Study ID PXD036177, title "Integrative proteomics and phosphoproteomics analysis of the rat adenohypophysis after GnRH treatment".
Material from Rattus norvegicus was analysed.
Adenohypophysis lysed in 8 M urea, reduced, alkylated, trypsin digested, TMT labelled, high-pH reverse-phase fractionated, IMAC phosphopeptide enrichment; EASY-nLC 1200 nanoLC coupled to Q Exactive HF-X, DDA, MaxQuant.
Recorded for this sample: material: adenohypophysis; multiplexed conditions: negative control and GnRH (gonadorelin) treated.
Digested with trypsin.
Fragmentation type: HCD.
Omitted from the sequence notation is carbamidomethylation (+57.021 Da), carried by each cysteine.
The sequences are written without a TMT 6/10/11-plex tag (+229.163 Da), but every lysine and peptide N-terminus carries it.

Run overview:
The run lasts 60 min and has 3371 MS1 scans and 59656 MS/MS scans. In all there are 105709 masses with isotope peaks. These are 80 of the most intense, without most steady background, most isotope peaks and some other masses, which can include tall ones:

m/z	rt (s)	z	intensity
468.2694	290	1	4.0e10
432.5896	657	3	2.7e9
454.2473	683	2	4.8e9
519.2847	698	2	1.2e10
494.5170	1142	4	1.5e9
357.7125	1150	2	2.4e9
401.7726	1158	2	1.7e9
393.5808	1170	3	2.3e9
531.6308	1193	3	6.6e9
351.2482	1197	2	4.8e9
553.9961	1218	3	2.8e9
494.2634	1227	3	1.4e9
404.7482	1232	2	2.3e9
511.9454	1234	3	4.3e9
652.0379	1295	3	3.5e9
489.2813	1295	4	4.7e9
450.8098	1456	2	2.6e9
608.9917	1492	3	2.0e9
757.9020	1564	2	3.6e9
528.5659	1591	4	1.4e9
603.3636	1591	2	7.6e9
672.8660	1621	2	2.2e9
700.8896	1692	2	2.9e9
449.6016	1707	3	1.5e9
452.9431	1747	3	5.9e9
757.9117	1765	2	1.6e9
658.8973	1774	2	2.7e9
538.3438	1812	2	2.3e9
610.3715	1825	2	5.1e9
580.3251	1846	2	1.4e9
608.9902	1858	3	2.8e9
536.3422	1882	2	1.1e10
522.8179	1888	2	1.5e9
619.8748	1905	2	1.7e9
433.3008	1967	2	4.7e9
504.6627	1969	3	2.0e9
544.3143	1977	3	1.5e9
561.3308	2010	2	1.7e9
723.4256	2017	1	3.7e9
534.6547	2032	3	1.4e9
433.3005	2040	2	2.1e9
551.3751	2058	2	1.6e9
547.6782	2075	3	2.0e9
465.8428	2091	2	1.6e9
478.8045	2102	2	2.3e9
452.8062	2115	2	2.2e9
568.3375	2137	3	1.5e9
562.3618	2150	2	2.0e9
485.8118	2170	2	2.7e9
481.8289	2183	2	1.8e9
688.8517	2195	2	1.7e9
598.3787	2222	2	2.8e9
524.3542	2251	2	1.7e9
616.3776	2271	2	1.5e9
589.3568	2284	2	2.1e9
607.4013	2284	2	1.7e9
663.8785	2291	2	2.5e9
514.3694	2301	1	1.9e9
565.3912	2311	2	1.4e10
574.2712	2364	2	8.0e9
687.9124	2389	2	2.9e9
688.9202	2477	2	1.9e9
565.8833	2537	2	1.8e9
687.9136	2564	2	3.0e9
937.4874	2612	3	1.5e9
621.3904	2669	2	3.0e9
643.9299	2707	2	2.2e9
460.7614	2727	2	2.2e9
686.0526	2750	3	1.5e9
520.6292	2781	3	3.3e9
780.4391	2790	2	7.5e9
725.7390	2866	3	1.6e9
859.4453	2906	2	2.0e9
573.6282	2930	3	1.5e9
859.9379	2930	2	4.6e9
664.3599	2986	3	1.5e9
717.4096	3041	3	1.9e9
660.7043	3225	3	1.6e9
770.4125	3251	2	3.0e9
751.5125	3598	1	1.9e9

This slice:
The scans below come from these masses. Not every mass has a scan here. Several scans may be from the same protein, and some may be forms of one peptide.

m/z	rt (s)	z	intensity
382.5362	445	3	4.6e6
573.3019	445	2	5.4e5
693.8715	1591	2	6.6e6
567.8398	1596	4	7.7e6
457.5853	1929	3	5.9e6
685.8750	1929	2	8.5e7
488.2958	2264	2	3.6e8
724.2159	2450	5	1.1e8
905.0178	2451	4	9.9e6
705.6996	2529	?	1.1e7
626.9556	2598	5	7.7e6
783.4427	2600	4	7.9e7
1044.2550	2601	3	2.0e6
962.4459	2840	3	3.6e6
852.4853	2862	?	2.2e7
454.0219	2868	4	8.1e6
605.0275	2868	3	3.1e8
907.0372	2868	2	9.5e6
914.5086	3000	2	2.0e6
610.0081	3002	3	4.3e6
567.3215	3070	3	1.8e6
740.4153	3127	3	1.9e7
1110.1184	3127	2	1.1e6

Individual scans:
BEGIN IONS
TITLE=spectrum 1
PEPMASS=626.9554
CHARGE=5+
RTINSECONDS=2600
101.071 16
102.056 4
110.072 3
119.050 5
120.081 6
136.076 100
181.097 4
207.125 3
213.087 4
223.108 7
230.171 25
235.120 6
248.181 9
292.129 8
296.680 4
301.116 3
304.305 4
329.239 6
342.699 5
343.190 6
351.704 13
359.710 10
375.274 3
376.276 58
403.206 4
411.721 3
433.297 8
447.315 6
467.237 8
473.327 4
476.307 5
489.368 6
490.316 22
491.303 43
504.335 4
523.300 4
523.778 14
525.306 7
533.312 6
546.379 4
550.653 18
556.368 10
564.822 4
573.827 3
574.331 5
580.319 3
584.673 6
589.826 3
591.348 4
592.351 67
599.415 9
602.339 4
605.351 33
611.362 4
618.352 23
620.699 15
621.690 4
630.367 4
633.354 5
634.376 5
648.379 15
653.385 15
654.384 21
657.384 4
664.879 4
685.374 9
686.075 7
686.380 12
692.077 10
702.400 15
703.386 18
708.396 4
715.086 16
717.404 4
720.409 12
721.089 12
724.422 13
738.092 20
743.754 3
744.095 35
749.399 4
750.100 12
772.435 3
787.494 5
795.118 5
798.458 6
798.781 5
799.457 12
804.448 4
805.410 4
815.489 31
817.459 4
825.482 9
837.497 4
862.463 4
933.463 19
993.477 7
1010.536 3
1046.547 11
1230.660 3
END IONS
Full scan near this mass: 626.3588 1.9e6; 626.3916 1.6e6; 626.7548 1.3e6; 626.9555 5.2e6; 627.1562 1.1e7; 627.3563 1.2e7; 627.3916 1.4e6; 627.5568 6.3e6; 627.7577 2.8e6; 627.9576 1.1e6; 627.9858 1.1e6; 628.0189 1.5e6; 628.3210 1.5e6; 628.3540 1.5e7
Best match: VFEPLPHENKPLTLSSYQTDK (99%)
Assignments:
101.071  imm. Q
102.056  imm. E
110.072  imm. H
120.081  imm. F
136.076  imm. Y
207.125  PH-CO internal
230.171  tag ion
235.120  PH internal
292.129  YQ internal
296.680  y3++
329.239  b1
351.704  y4-H2O++
376.276  y1
476.307  b2
491.303  y2
525.306  b7++
550.653  b10+++
589.826  b8++
592.351  y3
605.351  b3
620.699  b12+++
654.384  b13+++
692.077  b14+++
702.400  b4
703.386  y4-NH3
720.409  y4
721.089  b15+++
750.100  b16+++
787.494  a5
804.448  b17+++
815.489  b5
825.482  b10++

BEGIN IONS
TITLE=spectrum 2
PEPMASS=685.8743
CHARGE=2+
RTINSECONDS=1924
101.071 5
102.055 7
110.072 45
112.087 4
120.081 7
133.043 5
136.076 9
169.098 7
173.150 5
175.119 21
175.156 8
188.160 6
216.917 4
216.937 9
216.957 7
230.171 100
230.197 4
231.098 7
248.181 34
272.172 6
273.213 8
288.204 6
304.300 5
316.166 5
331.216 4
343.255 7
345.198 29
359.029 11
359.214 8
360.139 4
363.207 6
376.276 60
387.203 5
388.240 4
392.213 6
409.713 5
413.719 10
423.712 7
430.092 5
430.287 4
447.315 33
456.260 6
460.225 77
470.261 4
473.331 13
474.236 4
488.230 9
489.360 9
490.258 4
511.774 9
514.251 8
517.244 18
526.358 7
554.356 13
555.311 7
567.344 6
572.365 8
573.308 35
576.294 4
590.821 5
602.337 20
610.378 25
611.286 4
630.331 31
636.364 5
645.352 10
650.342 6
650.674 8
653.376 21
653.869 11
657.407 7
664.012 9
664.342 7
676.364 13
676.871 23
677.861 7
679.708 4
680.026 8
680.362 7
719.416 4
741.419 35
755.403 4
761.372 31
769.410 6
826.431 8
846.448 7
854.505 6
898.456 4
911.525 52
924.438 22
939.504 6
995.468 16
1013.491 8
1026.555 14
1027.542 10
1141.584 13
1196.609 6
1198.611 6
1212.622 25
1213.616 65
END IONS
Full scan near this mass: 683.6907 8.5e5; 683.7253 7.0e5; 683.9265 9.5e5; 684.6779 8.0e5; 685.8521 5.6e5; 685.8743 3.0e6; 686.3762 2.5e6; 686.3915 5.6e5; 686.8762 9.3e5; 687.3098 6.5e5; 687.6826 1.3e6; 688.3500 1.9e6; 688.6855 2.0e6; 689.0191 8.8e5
Best match: DDGIMYAK (99%)
Assignments:
136.076  imm. Y
230.171  tag ion
345.198  b1
376.276  y1
430.287  y2-NH3
447.315  y2
456.260  y6++
460.225  b2
517.244  b3
602.337  a4
610.378  y3
630.331  b4
676.871  precursor-H2O++
741.419  y4
761.372  b5
854.505  y5
911.525  y6
924.438  b6
995.468  b7
1026.555  y7

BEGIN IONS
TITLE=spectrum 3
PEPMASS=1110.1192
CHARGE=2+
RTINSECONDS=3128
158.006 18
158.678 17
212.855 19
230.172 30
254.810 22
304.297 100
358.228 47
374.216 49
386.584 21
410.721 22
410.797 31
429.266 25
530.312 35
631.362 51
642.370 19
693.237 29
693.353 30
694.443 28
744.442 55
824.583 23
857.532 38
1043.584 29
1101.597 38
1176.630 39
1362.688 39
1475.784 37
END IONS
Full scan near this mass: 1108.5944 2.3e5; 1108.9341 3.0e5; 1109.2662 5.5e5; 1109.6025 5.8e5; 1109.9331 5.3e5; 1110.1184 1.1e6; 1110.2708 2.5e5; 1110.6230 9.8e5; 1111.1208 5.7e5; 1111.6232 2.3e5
Best match: QATTIIADNIIFLSDQAR (90%)
Assignments:
230.172  tag ion
358.228  b1
374.216  y3
429.266  b2
530.312  b3
631.362  b4
744.442  b5
857.532  b6
1043.584  b8
1101.597  precursor-NH3++
1176.630  y10
1362.688  y12
1475.784  y13

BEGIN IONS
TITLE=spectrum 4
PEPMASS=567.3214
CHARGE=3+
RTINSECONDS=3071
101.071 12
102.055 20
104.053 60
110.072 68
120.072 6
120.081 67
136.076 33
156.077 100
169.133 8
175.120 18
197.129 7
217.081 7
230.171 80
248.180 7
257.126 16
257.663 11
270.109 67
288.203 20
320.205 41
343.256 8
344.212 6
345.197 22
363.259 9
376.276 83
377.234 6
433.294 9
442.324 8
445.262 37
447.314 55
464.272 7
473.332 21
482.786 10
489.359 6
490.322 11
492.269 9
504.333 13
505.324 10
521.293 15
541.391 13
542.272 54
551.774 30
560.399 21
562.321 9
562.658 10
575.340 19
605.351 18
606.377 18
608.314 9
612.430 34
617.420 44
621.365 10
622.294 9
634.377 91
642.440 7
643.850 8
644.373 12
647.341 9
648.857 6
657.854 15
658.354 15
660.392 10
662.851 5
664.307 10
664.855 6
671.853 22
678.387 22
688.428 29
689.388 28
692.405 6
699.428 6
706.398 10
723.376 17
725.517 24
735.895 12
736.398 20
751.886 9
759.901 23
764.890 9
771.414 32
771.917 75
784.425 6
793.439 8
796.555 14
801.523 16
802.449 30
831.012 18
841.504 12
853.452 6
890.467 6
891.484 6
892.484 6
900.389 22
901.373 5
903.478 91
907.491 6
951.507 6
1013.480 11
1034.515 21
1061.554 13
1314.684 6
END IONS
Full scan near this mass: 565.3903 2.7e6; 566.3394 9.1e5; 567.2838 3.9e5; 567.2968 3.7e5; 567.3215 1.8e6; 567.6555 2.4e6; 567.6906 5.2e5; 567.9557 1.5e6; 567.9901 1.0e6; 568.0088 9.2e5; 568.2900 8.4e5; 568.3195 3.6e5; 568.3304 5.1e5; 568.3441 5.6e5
Best match: DFIMPLDLGAK with a sodium ion in place of a proton (+21.982 Da); the site is not settled (90%)
Assignments:
104.053  imm. M
120.081  imm. F
230.171  tag ion
345.197  b1
376.276  y1
447.314  y2
464.272  a2
482.786  y7++
492.269  b2
504.333  y3
605.351  b3
617.420  y4
678.387  y10++
736.398  b4

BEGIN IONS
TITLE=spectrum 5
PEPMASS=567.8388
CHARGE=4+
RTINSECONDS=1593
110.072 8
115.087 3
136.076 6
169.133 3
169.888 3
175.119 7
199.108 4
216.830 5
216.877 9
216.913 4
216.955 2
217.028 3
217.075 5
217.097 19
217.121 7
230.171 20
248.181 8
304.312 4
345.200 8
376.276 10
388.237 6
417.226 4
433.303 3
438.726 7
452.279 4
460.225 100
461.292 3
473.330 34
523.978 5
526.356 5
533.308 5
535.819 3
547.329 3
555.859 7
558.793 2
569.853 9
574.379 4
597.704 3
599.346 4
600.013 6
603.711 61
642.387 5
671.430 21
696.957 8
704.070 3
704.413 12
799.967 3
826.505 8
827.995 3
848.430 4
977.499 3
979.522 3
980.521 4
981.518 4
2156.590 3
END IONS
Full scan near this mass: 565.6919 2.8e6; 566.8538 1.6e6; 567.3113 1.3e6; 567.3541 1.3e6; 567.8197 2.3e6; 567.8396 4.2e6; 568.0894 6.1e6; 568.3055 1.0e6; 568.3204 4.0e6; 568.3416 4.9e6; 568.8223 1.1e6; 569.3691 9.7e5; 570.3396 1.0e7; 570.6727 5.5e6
Best match: DDPYRPAKPVPTPK (99%)
Assignments:
136.076  imm. Y
199.108  PT internal
230.171  tag ion
345.200  b1
376.276  y1
417.226  PYR internal
438.726  b5++
460.225  b2
473.330  y2
526.356  PAK internal
533.308  b10+++
574.379  y3
599.346  b12+++
603.711  y12+++
671.430  y4
696.957  y9++

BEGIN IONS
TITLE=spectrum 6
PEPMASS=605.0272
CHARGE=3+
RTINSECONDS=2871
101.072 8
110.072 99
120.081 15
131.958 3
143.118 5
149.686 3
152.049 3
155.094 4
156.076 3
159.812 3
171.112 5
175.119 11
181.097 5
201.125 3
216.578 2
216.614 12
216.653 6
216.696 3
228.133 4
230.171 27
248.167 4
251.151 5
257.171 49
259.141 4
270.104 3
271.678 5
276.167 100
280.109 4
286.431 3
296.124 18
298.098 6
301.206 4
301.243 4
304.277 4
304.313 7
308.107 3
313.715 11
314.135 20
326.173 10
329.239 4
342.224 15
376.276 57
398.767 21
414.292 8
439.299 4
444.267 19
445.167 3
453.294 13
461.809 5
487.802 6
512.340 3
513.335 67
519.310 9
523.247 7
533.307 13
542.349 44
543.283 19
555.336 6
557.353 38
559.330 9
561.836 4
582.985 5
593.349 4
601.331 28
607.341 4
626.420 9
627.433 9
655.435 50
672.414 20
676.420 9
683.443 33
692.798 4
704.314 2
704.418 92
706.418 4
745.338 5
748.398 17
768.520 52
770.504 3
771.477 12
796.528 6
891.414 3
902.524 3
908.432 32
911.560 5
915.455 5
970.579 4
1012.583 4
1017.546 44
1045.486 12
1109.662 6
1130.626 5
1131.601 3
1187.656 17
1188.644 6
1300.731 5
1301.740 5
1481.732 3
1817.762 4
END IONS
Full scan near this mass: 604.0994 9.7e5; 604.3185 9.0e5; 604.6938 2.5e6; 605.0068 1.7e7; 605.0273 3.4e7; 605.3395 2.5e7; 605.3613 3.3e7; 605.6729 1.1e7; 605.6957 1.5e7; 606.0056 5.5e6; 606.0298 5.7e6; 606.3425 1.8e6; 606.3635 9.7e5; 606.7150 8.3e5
Best match: VDLFPTDIGLHK (99%)
Assignments:
110.072  imm. H
120.081  imm. F
143.118  IG-CO internal
171.112  IG internal
230.171  tag ion
251.151  LH internal
257.171  y2++
296.124  PTD-H2O internal
301.243  a1
313.715  y3++
314.135  PTD internal
329.239  b1
342.224  y4++
376.276  y1
398.767  y5++
444.267  b2
513.335  y2
555.336  y8++
557.353  b3
626.420  y3
676.420  a4
683.443  y4
704.418  b4
796.528  y5
902.524  b6
911.560  y6
1017.546  b7
1109.662  y8
1130.626  b8
1187.656  b9
1300.731  b10
1301.740  b10 isotope

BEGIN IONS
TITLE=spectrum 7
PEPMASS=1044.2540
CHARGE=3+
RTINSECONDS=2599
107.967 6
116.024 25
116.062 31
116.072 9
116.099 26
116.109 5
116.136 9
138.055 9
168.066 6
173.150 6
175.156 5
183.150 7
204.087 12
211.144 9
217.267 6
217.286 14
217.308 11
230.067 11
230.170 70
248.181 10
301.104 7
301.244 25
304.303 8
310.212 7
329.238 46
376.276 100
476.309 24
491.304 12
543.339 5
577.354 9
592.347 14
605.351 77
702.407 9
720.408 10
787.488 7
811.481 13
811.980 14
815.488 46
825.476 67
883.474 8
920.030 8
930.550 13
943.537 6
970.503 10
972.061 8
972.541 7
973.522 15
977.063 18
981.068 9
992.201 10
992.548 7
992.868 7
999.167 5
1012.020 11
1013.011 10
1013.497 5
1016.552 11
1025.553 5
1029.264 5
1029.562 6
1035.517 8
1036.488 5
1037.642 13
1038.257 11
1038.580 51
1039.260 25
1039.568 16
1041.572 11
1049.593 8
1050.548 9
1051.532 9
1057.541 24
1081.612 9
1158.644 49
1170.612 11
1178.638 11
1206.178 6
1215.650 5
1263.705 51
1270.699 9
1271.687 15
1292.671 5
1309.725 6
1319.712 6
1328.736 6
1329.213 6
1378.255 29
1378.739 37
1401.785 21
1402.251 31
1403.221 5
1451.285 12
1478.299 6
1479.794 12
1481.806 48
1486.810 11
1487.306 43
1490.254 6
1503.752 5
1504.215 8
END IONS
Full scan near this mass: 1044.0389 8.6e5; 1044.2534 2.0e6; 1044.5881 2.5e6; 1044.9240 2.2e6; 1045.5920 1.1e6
The same neutral mass as scan 1, at another charge and at about the same time. The peaks in common include scan 1's b3, b4, b5, b10++, y1, y2, y3 and y4.
Best match: VFEPLPHENKPLTLSSYQTDK (99%)
Assignments:
183.150  PL-CO internal
211.144  PL internal
230.170  tag ion
301.244  a1
329.238  b1
376.276  y1
476.309  b2
491.304  y2
577.354  a3
592.347  y3
605.351  b3
702.407  b4
720.408  y4
787.488  a5
815.488  b5
825.476  b10++
883.474  y5
920.030  y12++
930.550  b12++
970.503  y6
972.061  b13-H2O++
972.541  b13-NH3++
977.063  y13++
981.068  b13++
1038.257  precursor-H2O+++
1038.580  precursor-NH3+++
1041.572  y14++
1049.593  b7
1057.541  y7
1158.644  y16++
1170.612  y8
1178.638  b8
1206.178  b17++
1263.705  y18++
1271.687  y9
1292.671  b9
1319.712  y19-NH3++
1378.255  b20++
1401.785  y20++
1481.806  y11

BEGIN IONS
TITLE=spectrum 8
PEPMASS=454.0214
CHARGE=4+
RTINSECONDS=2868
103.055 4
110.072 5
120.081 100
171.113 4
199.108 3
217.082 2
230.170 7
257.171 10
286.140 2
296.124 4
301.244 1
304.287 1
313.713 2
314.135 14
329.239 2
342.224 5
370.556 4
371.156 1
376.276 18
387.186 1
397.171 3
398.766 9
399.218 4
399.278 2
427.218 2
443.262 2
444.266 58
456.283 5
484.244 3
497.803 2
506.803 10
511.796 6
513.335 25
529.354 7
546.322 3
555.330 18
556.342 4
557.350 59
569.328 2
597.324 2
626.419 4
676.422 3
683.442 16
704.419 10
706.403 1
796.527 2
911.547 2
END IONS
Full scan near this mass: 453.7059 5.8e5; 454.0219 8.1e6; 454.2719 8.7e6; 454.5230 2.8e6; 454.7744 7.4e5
The same neutral mass as scan 6, in a different charge state and at about the same time. Shared peaks include scan 6's y3, y3++, y4, y4++, y5, y5++, y6 and y8++.
Best match: VDLFPTDIGLHK (99%)
Assignments:
110.072  imm. H
120.081  imm. F
171.113  IG internal
199.108  PT internal
217.082  TD internal
230.170  tag ion
257.171  y2++
286.140  DIG internal
296.124  PTD-H2O internal
301.244  a1
313.713  y3++
314.135  PTD internal
329.239  b1
342.224  y4++
370.556  y8+++
376.276  y1
387.186  TDIG internal
398.766  y5++
427.218  PTDI internal
444.266  b2
456.283  y6++
484.244  PTDIG internal
497.803  y7-H2O++
506.803  y7++
513.335  y2
529.354  a3
546.322  y8-H2O++
555.330  y8++
557.350  b3
597.324  PTDIGL internal
626.419  y3
676.422  a4
683.442  y4
704.419  b4
796.527  y5
911.547  y6

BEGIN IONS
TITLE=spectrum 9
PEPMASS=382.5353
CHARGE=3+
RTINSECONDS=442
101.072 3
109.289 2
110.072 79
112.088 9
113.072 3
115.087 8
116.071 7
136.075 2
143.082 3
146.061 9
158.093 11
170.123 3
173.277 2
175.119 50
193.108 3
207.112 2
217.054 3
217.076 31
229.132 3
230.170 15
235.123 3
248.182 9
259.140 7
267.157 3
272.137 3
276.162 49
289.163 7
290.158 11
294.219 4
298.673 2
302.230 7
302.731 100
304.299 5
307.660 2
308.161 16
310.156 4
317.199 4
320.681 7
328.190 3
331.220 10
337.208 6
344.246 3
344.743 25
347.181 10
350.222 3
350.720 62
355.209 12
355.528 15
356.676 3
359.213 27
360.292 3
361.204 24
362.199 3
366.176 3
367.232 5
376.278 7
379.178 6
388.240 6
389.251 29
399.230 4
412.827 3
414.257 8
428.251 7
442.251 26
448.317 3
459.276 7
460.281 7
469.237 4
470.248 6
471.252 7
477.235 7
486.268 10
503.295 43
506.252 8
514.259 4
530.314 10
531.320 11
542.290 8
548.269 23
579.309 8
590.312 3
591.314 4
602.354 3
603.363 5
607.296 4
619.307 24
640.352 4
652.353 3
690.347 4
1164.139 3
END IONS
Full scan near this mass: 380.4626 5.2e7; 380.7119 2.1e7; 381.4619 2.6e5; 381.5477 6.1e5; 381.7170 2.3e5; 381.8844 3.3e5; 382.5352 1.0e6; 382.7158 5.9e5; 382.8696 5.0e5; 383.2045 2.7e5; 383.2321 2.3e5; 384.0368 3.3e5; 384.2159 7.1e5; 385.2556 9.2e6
Best match: EM(ox)HNLTR (99%)
Assignments:
110.072  imm. H
112.088  imm. R-NH3
158.093  y1-NH3
175.119  y1
230.170  tag ion
259.140  y2-NH3
320.681  y5++
331.220  a1
359.213  b1
361.204  precursor-CH4SO+++
379.178  b4++
389.251  y3
442.251  b2-CH4SO
477.235  b6-H2O++
486.268  y4-NH3
503.295  y4
506.252  b2
579.309  b3-CH4SO
640.352  y5

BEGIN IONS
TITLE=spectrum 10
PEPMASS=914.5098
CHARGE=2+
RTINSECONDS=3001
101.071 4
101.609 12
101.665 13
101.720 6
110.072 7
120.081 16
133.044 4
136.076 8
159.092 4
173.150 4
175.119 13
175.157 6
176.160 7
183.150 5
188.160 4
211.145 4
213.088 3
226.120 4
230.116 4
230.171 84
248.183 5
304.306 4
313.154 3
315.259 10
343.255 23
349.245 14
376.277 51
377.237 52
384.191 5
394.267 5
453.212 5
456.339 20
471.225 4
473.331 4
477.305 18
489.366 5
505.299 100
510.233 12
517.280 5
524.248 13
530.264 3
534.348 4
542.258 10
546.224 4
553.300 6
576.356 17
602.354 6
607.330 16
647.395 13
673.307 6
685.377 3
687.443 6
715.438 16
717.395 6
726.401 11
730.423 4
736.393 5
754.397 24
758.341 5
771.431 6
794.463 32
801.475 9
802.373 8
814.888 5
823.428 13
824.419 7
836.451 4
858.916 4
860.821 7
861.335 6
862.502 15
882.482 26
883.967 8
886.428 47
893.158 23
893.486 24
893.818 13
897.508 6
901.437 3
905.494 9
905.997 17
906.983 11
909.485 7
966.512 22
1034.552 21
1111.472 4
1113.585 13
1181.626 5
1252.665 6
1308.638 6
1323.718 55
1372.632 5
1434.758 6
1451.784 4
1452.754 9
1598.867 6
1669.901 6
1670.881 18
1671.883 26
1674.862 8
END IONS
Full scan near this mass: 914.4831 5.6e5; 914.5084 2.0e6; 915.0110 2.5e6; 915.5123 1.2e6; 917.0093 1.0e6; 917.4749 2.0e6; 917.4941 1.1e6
Best match: FQPLFGDFAAEK (99%)
Assignments:
101.071  imm. Q
120.081  imm. F
183.150  PL-CO internal
211.145  PL internal
226.120  QP internal
230.171  tag ion
349.245  a1
376.277  y1
377.237  b1
477.305  a2
505.299  b2
530.264  PLFGD internal
576.356  y3
602.354  b3
647.395  y4
687.443  a4
715.438  b4
717.395  y11-H2O++
726.401  y11++
794.463  y5
862.502  b5
905.494  precursor-H2O++
905.997  precursor-NH3++
909.485  y6
966.512  y7
1034.552  b7
1113.585  y8
1181.626  b8
1252.665  b9
1323.718  b10
1434.758  y11-NH3
1451.784  y11
1452.754  b11

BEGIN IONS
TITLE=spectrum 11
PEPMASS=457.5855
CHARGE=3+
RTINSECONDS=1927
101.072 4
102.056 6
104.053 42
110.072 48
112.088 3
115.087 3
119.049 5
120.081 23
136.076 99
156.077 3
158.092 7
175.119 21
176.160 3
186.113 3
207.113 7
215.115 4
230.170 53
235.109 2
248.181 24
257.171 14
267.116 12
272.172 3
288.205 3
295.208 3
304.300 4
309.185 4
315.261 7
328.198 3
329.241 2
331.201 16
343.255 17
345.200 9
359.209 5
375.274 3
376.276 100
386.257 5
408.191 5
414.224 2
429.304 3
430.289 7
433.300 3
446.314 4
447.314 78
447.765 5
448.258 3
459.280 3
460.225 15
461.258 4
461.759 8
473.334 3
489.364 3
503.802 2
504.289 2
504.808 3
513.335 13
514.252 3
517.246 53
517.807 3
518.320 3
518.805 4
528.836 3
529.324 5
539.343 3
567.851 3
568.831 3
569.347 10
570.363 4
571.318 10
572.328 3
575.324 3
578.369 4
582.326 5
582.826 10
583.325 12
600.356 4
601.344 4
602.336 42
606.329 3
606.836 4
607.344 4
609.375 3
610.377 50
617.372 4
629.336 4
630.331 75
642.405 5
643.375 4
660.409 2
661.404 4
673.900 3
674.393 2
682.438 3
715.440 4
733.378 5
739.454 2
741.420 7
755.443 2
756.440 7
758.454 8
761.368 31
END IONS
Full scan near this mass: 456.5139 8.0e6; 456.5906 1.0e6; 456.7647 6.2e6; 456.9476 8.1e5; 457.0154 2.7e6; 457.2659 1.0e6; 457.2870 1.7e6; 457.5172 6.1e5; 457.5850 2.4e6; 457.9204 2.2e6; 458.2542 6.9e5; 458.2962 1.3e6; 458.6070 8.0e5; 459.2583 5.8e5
Same neutral mass as scan 2, at another charge and at about the same time. Recurring here: scan 2's b2, b3, b4, b5, y1, y2, y3 and y4.
Best match: DDGIMYAK (99%)
Assignments:
104.053  imm. M
136.076  imm. Y
207.113  YA-CO internal
230.170  tag ion
235.109  YA internal
345.200  b1
376.276  y1
429.304  y2-H2O
430.289  y2-NH3
447.314  y2
460.225  b2
517.246  b3
602.336  a4
610.377  y3
630.331  b4
733.378  a5
741.420  y4
761.368  b5

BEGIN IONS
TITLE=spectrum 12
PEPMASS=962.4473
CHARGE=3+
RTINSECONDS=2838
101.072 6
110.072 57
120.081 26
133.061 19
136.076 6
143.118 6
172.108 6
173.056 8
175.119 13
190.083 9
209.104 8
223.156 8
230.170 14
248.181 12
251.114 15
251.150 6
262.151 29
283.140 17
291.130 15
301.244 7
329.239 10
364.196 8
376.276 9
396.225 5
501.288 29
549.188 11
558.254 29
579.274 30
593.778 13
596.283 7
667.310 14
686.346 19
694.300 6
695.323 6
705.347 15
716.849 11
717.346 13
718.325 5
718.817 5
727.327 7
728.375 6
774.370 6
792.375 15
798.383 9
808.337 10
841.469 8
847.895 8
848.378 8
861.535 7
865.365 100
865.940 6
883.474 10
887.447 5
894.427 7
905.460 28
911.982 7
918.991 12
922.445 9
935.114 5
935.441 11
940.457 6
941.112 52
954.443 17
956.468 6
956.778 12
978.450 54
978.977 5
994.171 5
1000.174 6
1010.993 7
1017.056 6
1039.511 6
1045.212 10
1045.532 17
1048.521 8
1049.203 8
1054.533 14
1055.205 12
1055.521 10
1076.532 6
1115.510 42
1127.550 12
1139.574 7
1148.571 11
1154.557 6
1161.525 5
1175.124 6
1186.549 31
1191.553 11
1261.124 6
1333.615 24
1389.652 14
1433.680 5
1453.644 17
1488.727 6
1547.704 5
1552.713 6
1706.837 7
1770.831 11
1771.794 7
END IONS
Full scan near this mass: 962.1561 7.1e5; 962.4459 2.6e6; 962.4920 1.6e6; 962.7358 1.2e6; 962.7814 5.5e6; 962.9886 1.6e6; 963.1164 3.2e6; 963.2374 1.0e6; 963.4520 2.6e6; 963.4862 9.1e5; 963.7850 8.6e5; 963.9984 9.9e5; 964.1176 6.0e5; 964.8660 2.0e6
Best match: VGDGM(ox)SLGNDFDVFAHIGNDTSESR (99%)
Assignments:
110.072  imm. H
120.081  imm. F
173.056  GD internal
175.119  y1
209.104  AH internal
223.156  HI-CO internal
230.170  tag ion
251.150  HI internal
262.151  y2
301.244  a1
329.239  b1
501.288  b3
558.254  y10++
579.274  y5
593.778  y11++
667.310  y12++
694.300  y6
705.347  b5
716.849  y13++
717.346  y13++ isotope
728.375  b6-CH4SO
792.375  b6
808.337  y7
841.469  b7-CH4SO
847.895  y15++
865.365  y8
887.447  b7-H2O
905.460  b7
941.112  precursor-CH4SO+++
954.443  b16++
956.778  precursor-NH3+++
978.450  y9
1010.993  b17++
1076.532  b9
1115.510  y10
1127.550  b10-CH4SO
1186.549  y11
1191.553  b10
1333.615  y12
1389.652  b12-CH4SO
1453.644  b12
1488.727  b13-CH4SO
1547.704  y14
1552.713  b13
1770.831  b15

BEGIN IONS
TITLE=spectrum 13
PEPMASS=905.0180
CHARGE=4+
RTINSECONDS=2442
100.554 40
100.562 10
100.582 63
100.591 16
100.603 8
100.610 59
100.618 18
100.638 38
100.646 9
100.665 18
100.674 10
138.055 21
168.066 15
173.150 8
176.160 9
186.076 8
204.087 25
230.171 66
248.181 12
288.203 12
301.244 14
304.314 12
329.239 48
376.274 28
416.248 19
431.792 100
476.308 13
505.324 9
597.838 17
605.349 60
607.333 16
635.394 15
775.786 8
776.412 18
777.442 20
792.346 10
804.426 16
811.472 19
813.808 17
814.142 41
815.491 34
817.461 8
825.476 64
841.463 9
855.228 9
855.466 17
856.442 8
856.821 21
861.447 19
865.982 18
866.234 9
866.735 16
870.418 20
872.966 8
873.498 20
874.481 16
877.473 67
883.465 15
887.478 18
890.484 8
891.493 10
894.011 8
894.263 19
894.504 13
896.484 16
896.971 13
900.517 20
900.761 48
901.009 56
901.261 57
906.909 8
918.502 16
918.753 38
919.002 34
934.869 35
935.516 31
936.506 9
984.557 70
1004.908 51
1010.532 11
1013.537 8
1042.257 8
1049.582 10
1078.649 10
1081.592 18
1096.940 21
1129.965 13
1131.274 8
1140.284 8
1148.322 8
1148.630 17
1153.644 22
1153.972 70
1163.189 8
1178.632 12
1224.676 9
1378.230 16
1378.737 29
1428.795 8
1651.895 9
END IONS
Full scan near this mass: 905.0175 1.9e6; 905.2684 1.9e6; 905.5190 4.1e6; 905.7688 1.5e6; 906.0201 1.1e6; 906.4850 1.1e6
Against scan 1, this peptide measures about 486.30 Da heavier. Recurring here: scan 1's b1, b2, b3, b5, b10++ and y1. Shifted by that mass: that scan's y3 to 1078.649 (y5 here).
Best match: VFEPLPHENKPLTLSSYQTDKEK (99%)
Assignments:
230.171  tag ion
301.244  a1
329.239  b1
376.274  y1
431.792  y3++
476.308  b2
505.324  y2
605.349  b3
775.786  y14+++
813.808  y15+++
814.142  y15+++ isotope
815.491  b5
825.476  b10++
856.821  y16+++
900.517  precursor-H2O++++
900.761  precursor-NH3++++
901.009  precursor-NH3++++ isotope
901.261  precursor-NH3++++ 2nd isotope
934.869  y18+++
984.557  y13++
1004.908  y20+++
1049.582  b7
1078.649  y5
1096.940  y22+++
1163.189  y14++
1178.632  b8
1378.230  b20++
1378.737  b20++ isotope

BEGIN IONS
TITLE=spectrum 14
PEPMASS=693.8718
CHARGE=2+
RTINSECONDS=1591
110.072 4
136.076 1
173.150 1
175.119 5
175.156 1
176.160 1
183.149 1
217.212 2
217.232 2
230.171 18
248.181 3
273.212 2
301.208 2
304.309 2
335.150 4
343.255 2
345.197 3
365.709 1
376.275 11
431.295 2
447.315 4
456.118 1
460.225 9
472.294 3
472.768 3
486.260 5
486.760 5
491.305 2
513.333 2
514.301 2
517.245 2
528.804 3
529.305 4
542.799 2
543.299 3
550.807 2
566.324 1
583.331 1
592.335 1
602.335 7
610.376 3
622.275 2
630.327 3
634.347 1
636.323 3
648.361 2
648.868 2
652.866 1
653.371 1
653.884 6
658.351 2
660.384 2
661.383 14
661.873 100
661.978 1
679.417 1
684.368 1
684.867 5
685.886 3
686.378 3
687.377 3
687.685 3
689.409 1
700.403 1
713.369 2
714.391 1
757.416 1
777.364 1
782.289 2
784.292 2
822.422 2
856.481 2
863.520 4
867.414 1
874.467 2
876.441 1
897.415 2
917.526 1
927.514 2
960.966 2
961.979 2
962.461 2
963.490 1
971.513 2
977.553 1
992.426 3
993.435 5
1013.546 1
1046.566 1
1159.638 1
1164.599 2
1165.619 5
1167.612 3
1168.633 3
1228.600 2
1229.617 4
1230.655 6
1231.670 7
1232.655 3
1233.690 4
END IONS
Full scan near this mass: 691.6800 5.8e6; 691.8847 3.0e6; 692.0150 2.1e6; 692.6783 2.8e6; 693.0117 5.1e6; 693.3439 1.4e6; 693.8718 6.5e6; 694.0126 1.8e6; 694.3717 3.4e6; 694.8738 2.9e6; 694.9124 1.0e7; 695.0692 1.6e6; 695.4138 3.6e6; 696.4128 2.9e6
Relative to scan 11, this peptide measures about 15.99 Da heavier. Recurring here: that scan's b1, b2, b3, b4, y1, y2 and y3. Moved by the same mass: scan 11's b5 to 777.364, y4 to 757.416.
Best match: DDGIM(ox)YAK (90%)
Assignments:
136.076  imm. Y
230.171  tag ion
345.197  b1
376.275  y1
447.315  y2
460.225  b2
517.245  b3
602.335  a4
610.376  y3
630.327  b4
661.873  precursor-CH4SO++
684.867  precursor-H2O++
713.369  b5-CH4SO
757.416  y4
777.364  b5
863.520  y6-CH4SO
927.514  y6

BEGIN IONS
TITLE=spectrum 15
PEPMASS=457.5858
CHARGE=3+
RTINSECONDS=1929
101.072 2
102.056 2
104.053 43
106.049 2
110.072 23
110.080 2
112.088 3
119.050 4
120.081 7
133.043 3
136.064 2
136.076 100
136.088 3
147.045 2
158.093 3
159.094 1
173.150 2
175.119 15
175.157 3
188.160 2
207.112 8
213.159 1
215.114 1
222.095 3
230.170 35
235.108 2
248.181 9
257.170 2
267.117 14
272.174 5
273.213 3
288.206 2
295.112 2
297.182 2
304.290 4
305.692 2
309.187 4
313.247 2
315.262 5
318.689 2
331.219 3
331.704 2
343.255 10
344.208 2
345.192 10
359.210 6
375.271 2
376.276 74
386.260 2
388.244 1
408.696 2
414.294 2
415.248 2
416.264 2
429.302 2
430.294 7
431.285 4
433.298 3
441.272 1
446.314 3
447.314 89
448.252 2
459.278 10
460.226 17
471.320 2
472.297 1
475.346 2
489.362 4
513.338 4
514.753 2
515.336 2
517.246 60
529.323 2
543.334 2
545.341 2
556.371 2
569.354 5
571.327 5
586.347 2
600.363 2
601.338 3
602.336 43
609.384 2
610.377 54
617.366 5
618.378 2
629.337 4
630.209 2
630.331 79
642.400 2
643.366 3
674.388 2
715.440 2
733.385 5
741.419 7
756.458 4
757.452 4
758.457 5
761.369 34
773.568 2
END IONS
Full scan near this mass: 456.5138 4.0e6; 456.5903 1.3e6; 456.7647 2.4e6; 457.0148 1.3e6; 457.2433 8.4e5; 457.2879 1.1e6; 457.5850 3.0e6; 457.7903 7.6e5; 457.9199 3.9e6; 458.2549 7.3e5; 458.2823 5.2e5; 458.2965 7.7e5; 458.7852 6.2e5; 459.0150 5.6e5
The same precursor as scan 11 and at about the same time. Shared peaks include that scan's b2, b3, b4, b5, y1, y2, y3 and y4.
Best match: DDGIMYAK (99%)
Assignments:
104.053  imm. M
136.076  imm. Y
207.112  YA-CO internal
230.170  tag ion
235.108  YA internal
267.117  MY-CO internal
295.112  MY internal
297.182  y3-NH3++
305.692  y3++
376.276  y1
429.302  y2-H2O
447.314  y2
460.226  b2
517.246  b3
602.336  a4
610.377  y3
630.331  b4
741.419  y4
761.369  b5

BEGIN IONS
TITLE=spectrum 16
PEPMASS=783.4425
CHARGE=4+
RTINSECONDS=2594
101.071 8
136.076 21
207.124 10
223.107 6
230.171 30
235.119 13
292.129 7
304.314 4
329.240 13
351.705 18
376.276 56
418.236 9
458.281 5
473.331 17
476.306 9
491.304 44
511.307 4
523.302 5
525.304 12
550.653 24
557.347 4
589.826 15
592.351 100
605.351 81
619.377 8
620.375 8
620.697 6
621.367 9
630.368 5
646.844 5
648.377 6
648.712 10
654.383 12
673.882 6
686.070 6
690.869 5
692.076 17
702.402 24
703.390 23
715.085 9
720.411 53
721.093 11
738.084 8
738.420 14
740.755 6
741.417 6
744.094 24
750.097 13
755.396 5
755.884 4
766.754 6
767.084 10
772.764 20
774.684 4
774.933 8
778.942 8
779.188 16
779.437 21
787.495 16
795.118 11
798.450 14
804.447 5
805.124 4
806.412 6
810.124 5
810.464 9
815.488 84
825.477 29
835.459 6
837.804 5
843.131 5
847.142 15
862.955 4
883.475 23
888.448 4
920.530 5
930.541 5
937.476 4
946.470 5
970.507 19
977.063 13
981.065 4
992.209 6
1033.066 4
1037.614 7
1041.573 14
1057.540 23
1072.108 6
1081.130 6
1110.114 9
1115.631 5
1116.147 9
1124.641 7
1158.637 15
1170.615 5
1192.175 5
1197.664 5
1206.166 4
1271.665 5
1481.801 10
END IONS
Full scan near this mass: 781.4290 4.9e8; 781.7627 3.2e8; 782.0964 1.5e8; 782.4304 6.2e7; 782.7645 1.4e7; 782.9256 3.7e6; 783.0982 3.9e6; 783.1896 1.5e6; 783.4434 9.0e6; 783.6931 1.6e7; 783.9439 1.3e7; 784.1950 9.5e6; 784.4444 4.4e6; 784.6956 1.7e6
Same neutral mass as scan 1, in a different charge state and at about the same time. Shared peaks include that scan's b14+++, b15+++, b16+++, b17+++, y1, y2, y3 and y4.
Best match: VFEPLPHENKPLTLSSYQTDK (99%)
Assignments:
101.071  imm. Q
136.076  imm. Y
207.124  PH-CO internal
230.171  tag ion
235.119  PH internal
292.129  YQ internal
329.240  b1
351.705  y4-H2O++
376.276  y1
476.306  b2
491.304  y2
525.304  b7++
550.653  b10+++
589.826  b8++
592.351  y3
605.351  b3
620.697  b12+++
646.844  b9++
654.383  b13+++
692.076  b14+++
702.402  b4
703.390  y4-NH3
720.411  y4
721.093  b15+++
741.417  y11++
750.097  b16+++
772.764  y16+++
778.942  precursor-H2O++++
779.188  precursor-NH3++++
779.437  precursor-NH3++++ isotope
787.495  a5
804.447  b17+++
810.464  y17+++
815.488  b5
825.477  b10++
835.459  PHENK internal
847.142  b18+++
883.475  y5
930.541  b12++
970.507  y6
977.063  y13++
981.065  b13++
1033.066  y14-NH3++
1037.614  b14++
1041.573  y14++
1057.540  y7
1072.108  b15-H2O++
1081.130  b15++
1110.114  y15++
1115.631  b16-H2O++
1116.147  b16-NH3++
1124.641  b16++
1158.637  y16++
1170.615  y8
1197.664  b17-NH3++
1206.166  b17++
1271.665  y9
1481.801  y11

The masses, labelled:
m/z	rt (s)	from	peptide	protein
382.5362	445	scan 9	EM(ox)HNLTR	Riok3
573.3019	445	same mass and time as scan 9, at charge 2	EM(ox)HNLTR	Riok3
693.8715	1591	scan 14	DDGIM(ox)YAK	Nceh1
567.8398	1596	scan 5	DDPYRPAKPVPTPK	Riok3
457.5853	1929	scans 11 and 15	DDGIMYAK	Nceh1
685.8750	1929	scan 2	DDGIMYAK	Nceh1
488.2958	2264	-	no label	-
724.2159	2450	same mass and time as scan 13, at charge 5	VFEPLPHENKPLTLSSYQTDKEK	Cstb
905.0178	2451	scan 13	VFEPLPHENKPLTLSSYQTDKEK	Cstb
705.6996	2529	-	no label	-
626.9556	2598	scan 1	VFEPLPHENKPLTLSSYQTDK	Cstb
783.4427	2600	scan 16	VFEPLPHENKPLTLSSYQTDK	Cstb
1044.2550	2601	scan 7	VFEPLPHENKPLTLSSYQTDK	Cstb
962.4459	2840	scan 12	VGDGM(ox)SLGNDFDVFAHIGNDTSESR	Tgm2
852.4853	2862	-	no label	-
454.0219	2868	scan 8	VDLFPTDIGLHK	Tgm2
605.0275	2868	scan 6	VDLFPTDIGLHK	Tgm2
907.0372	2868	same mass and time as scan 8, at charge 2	VDLFPTDIGLHK	Tgm2
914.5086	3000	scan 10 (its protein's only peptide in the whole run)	FQPLFGDFAAEK	Rrs1 (rests on one peptide)
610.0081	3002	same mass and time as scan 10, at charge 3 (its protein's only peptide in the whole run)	FQPLFGDFAAEK	Rrs1 (rests on one peptide)
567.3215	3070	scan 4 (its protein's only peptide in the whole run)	DFIMPLDLGAK plus a sodium ion in place of a proton (+21.982 Da), site not determined	D2hgdh (rests on one peptide)
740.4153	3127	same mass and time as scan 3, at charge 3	QATTIIADNIIFLSDQAR	Ssbp1
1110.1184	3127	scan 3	QATTIIADNIIFLSDQAR	Ssbp1

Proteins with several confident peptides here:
- Scans 1, 7, 13 and 16: 2 peptides of Cystatin-B (Cstb, P01041). These scans cover residues 69-91 of its 98 residues.
- Scans 5 and 9: 2 peptides of Serine/threonine-protein kinase RIO3 (Riok3, D3ZND9). These scans cover residues 139-152 and 332-338 of its 529 residues.
- Scans 6, 8 and 12: 2 peptides of Protein-glutamine gamma-glutamyltransferase 2 (Tgm2, Q9WVJ6). These scans cover residues 479-503 and 651-662 of its 686 residues.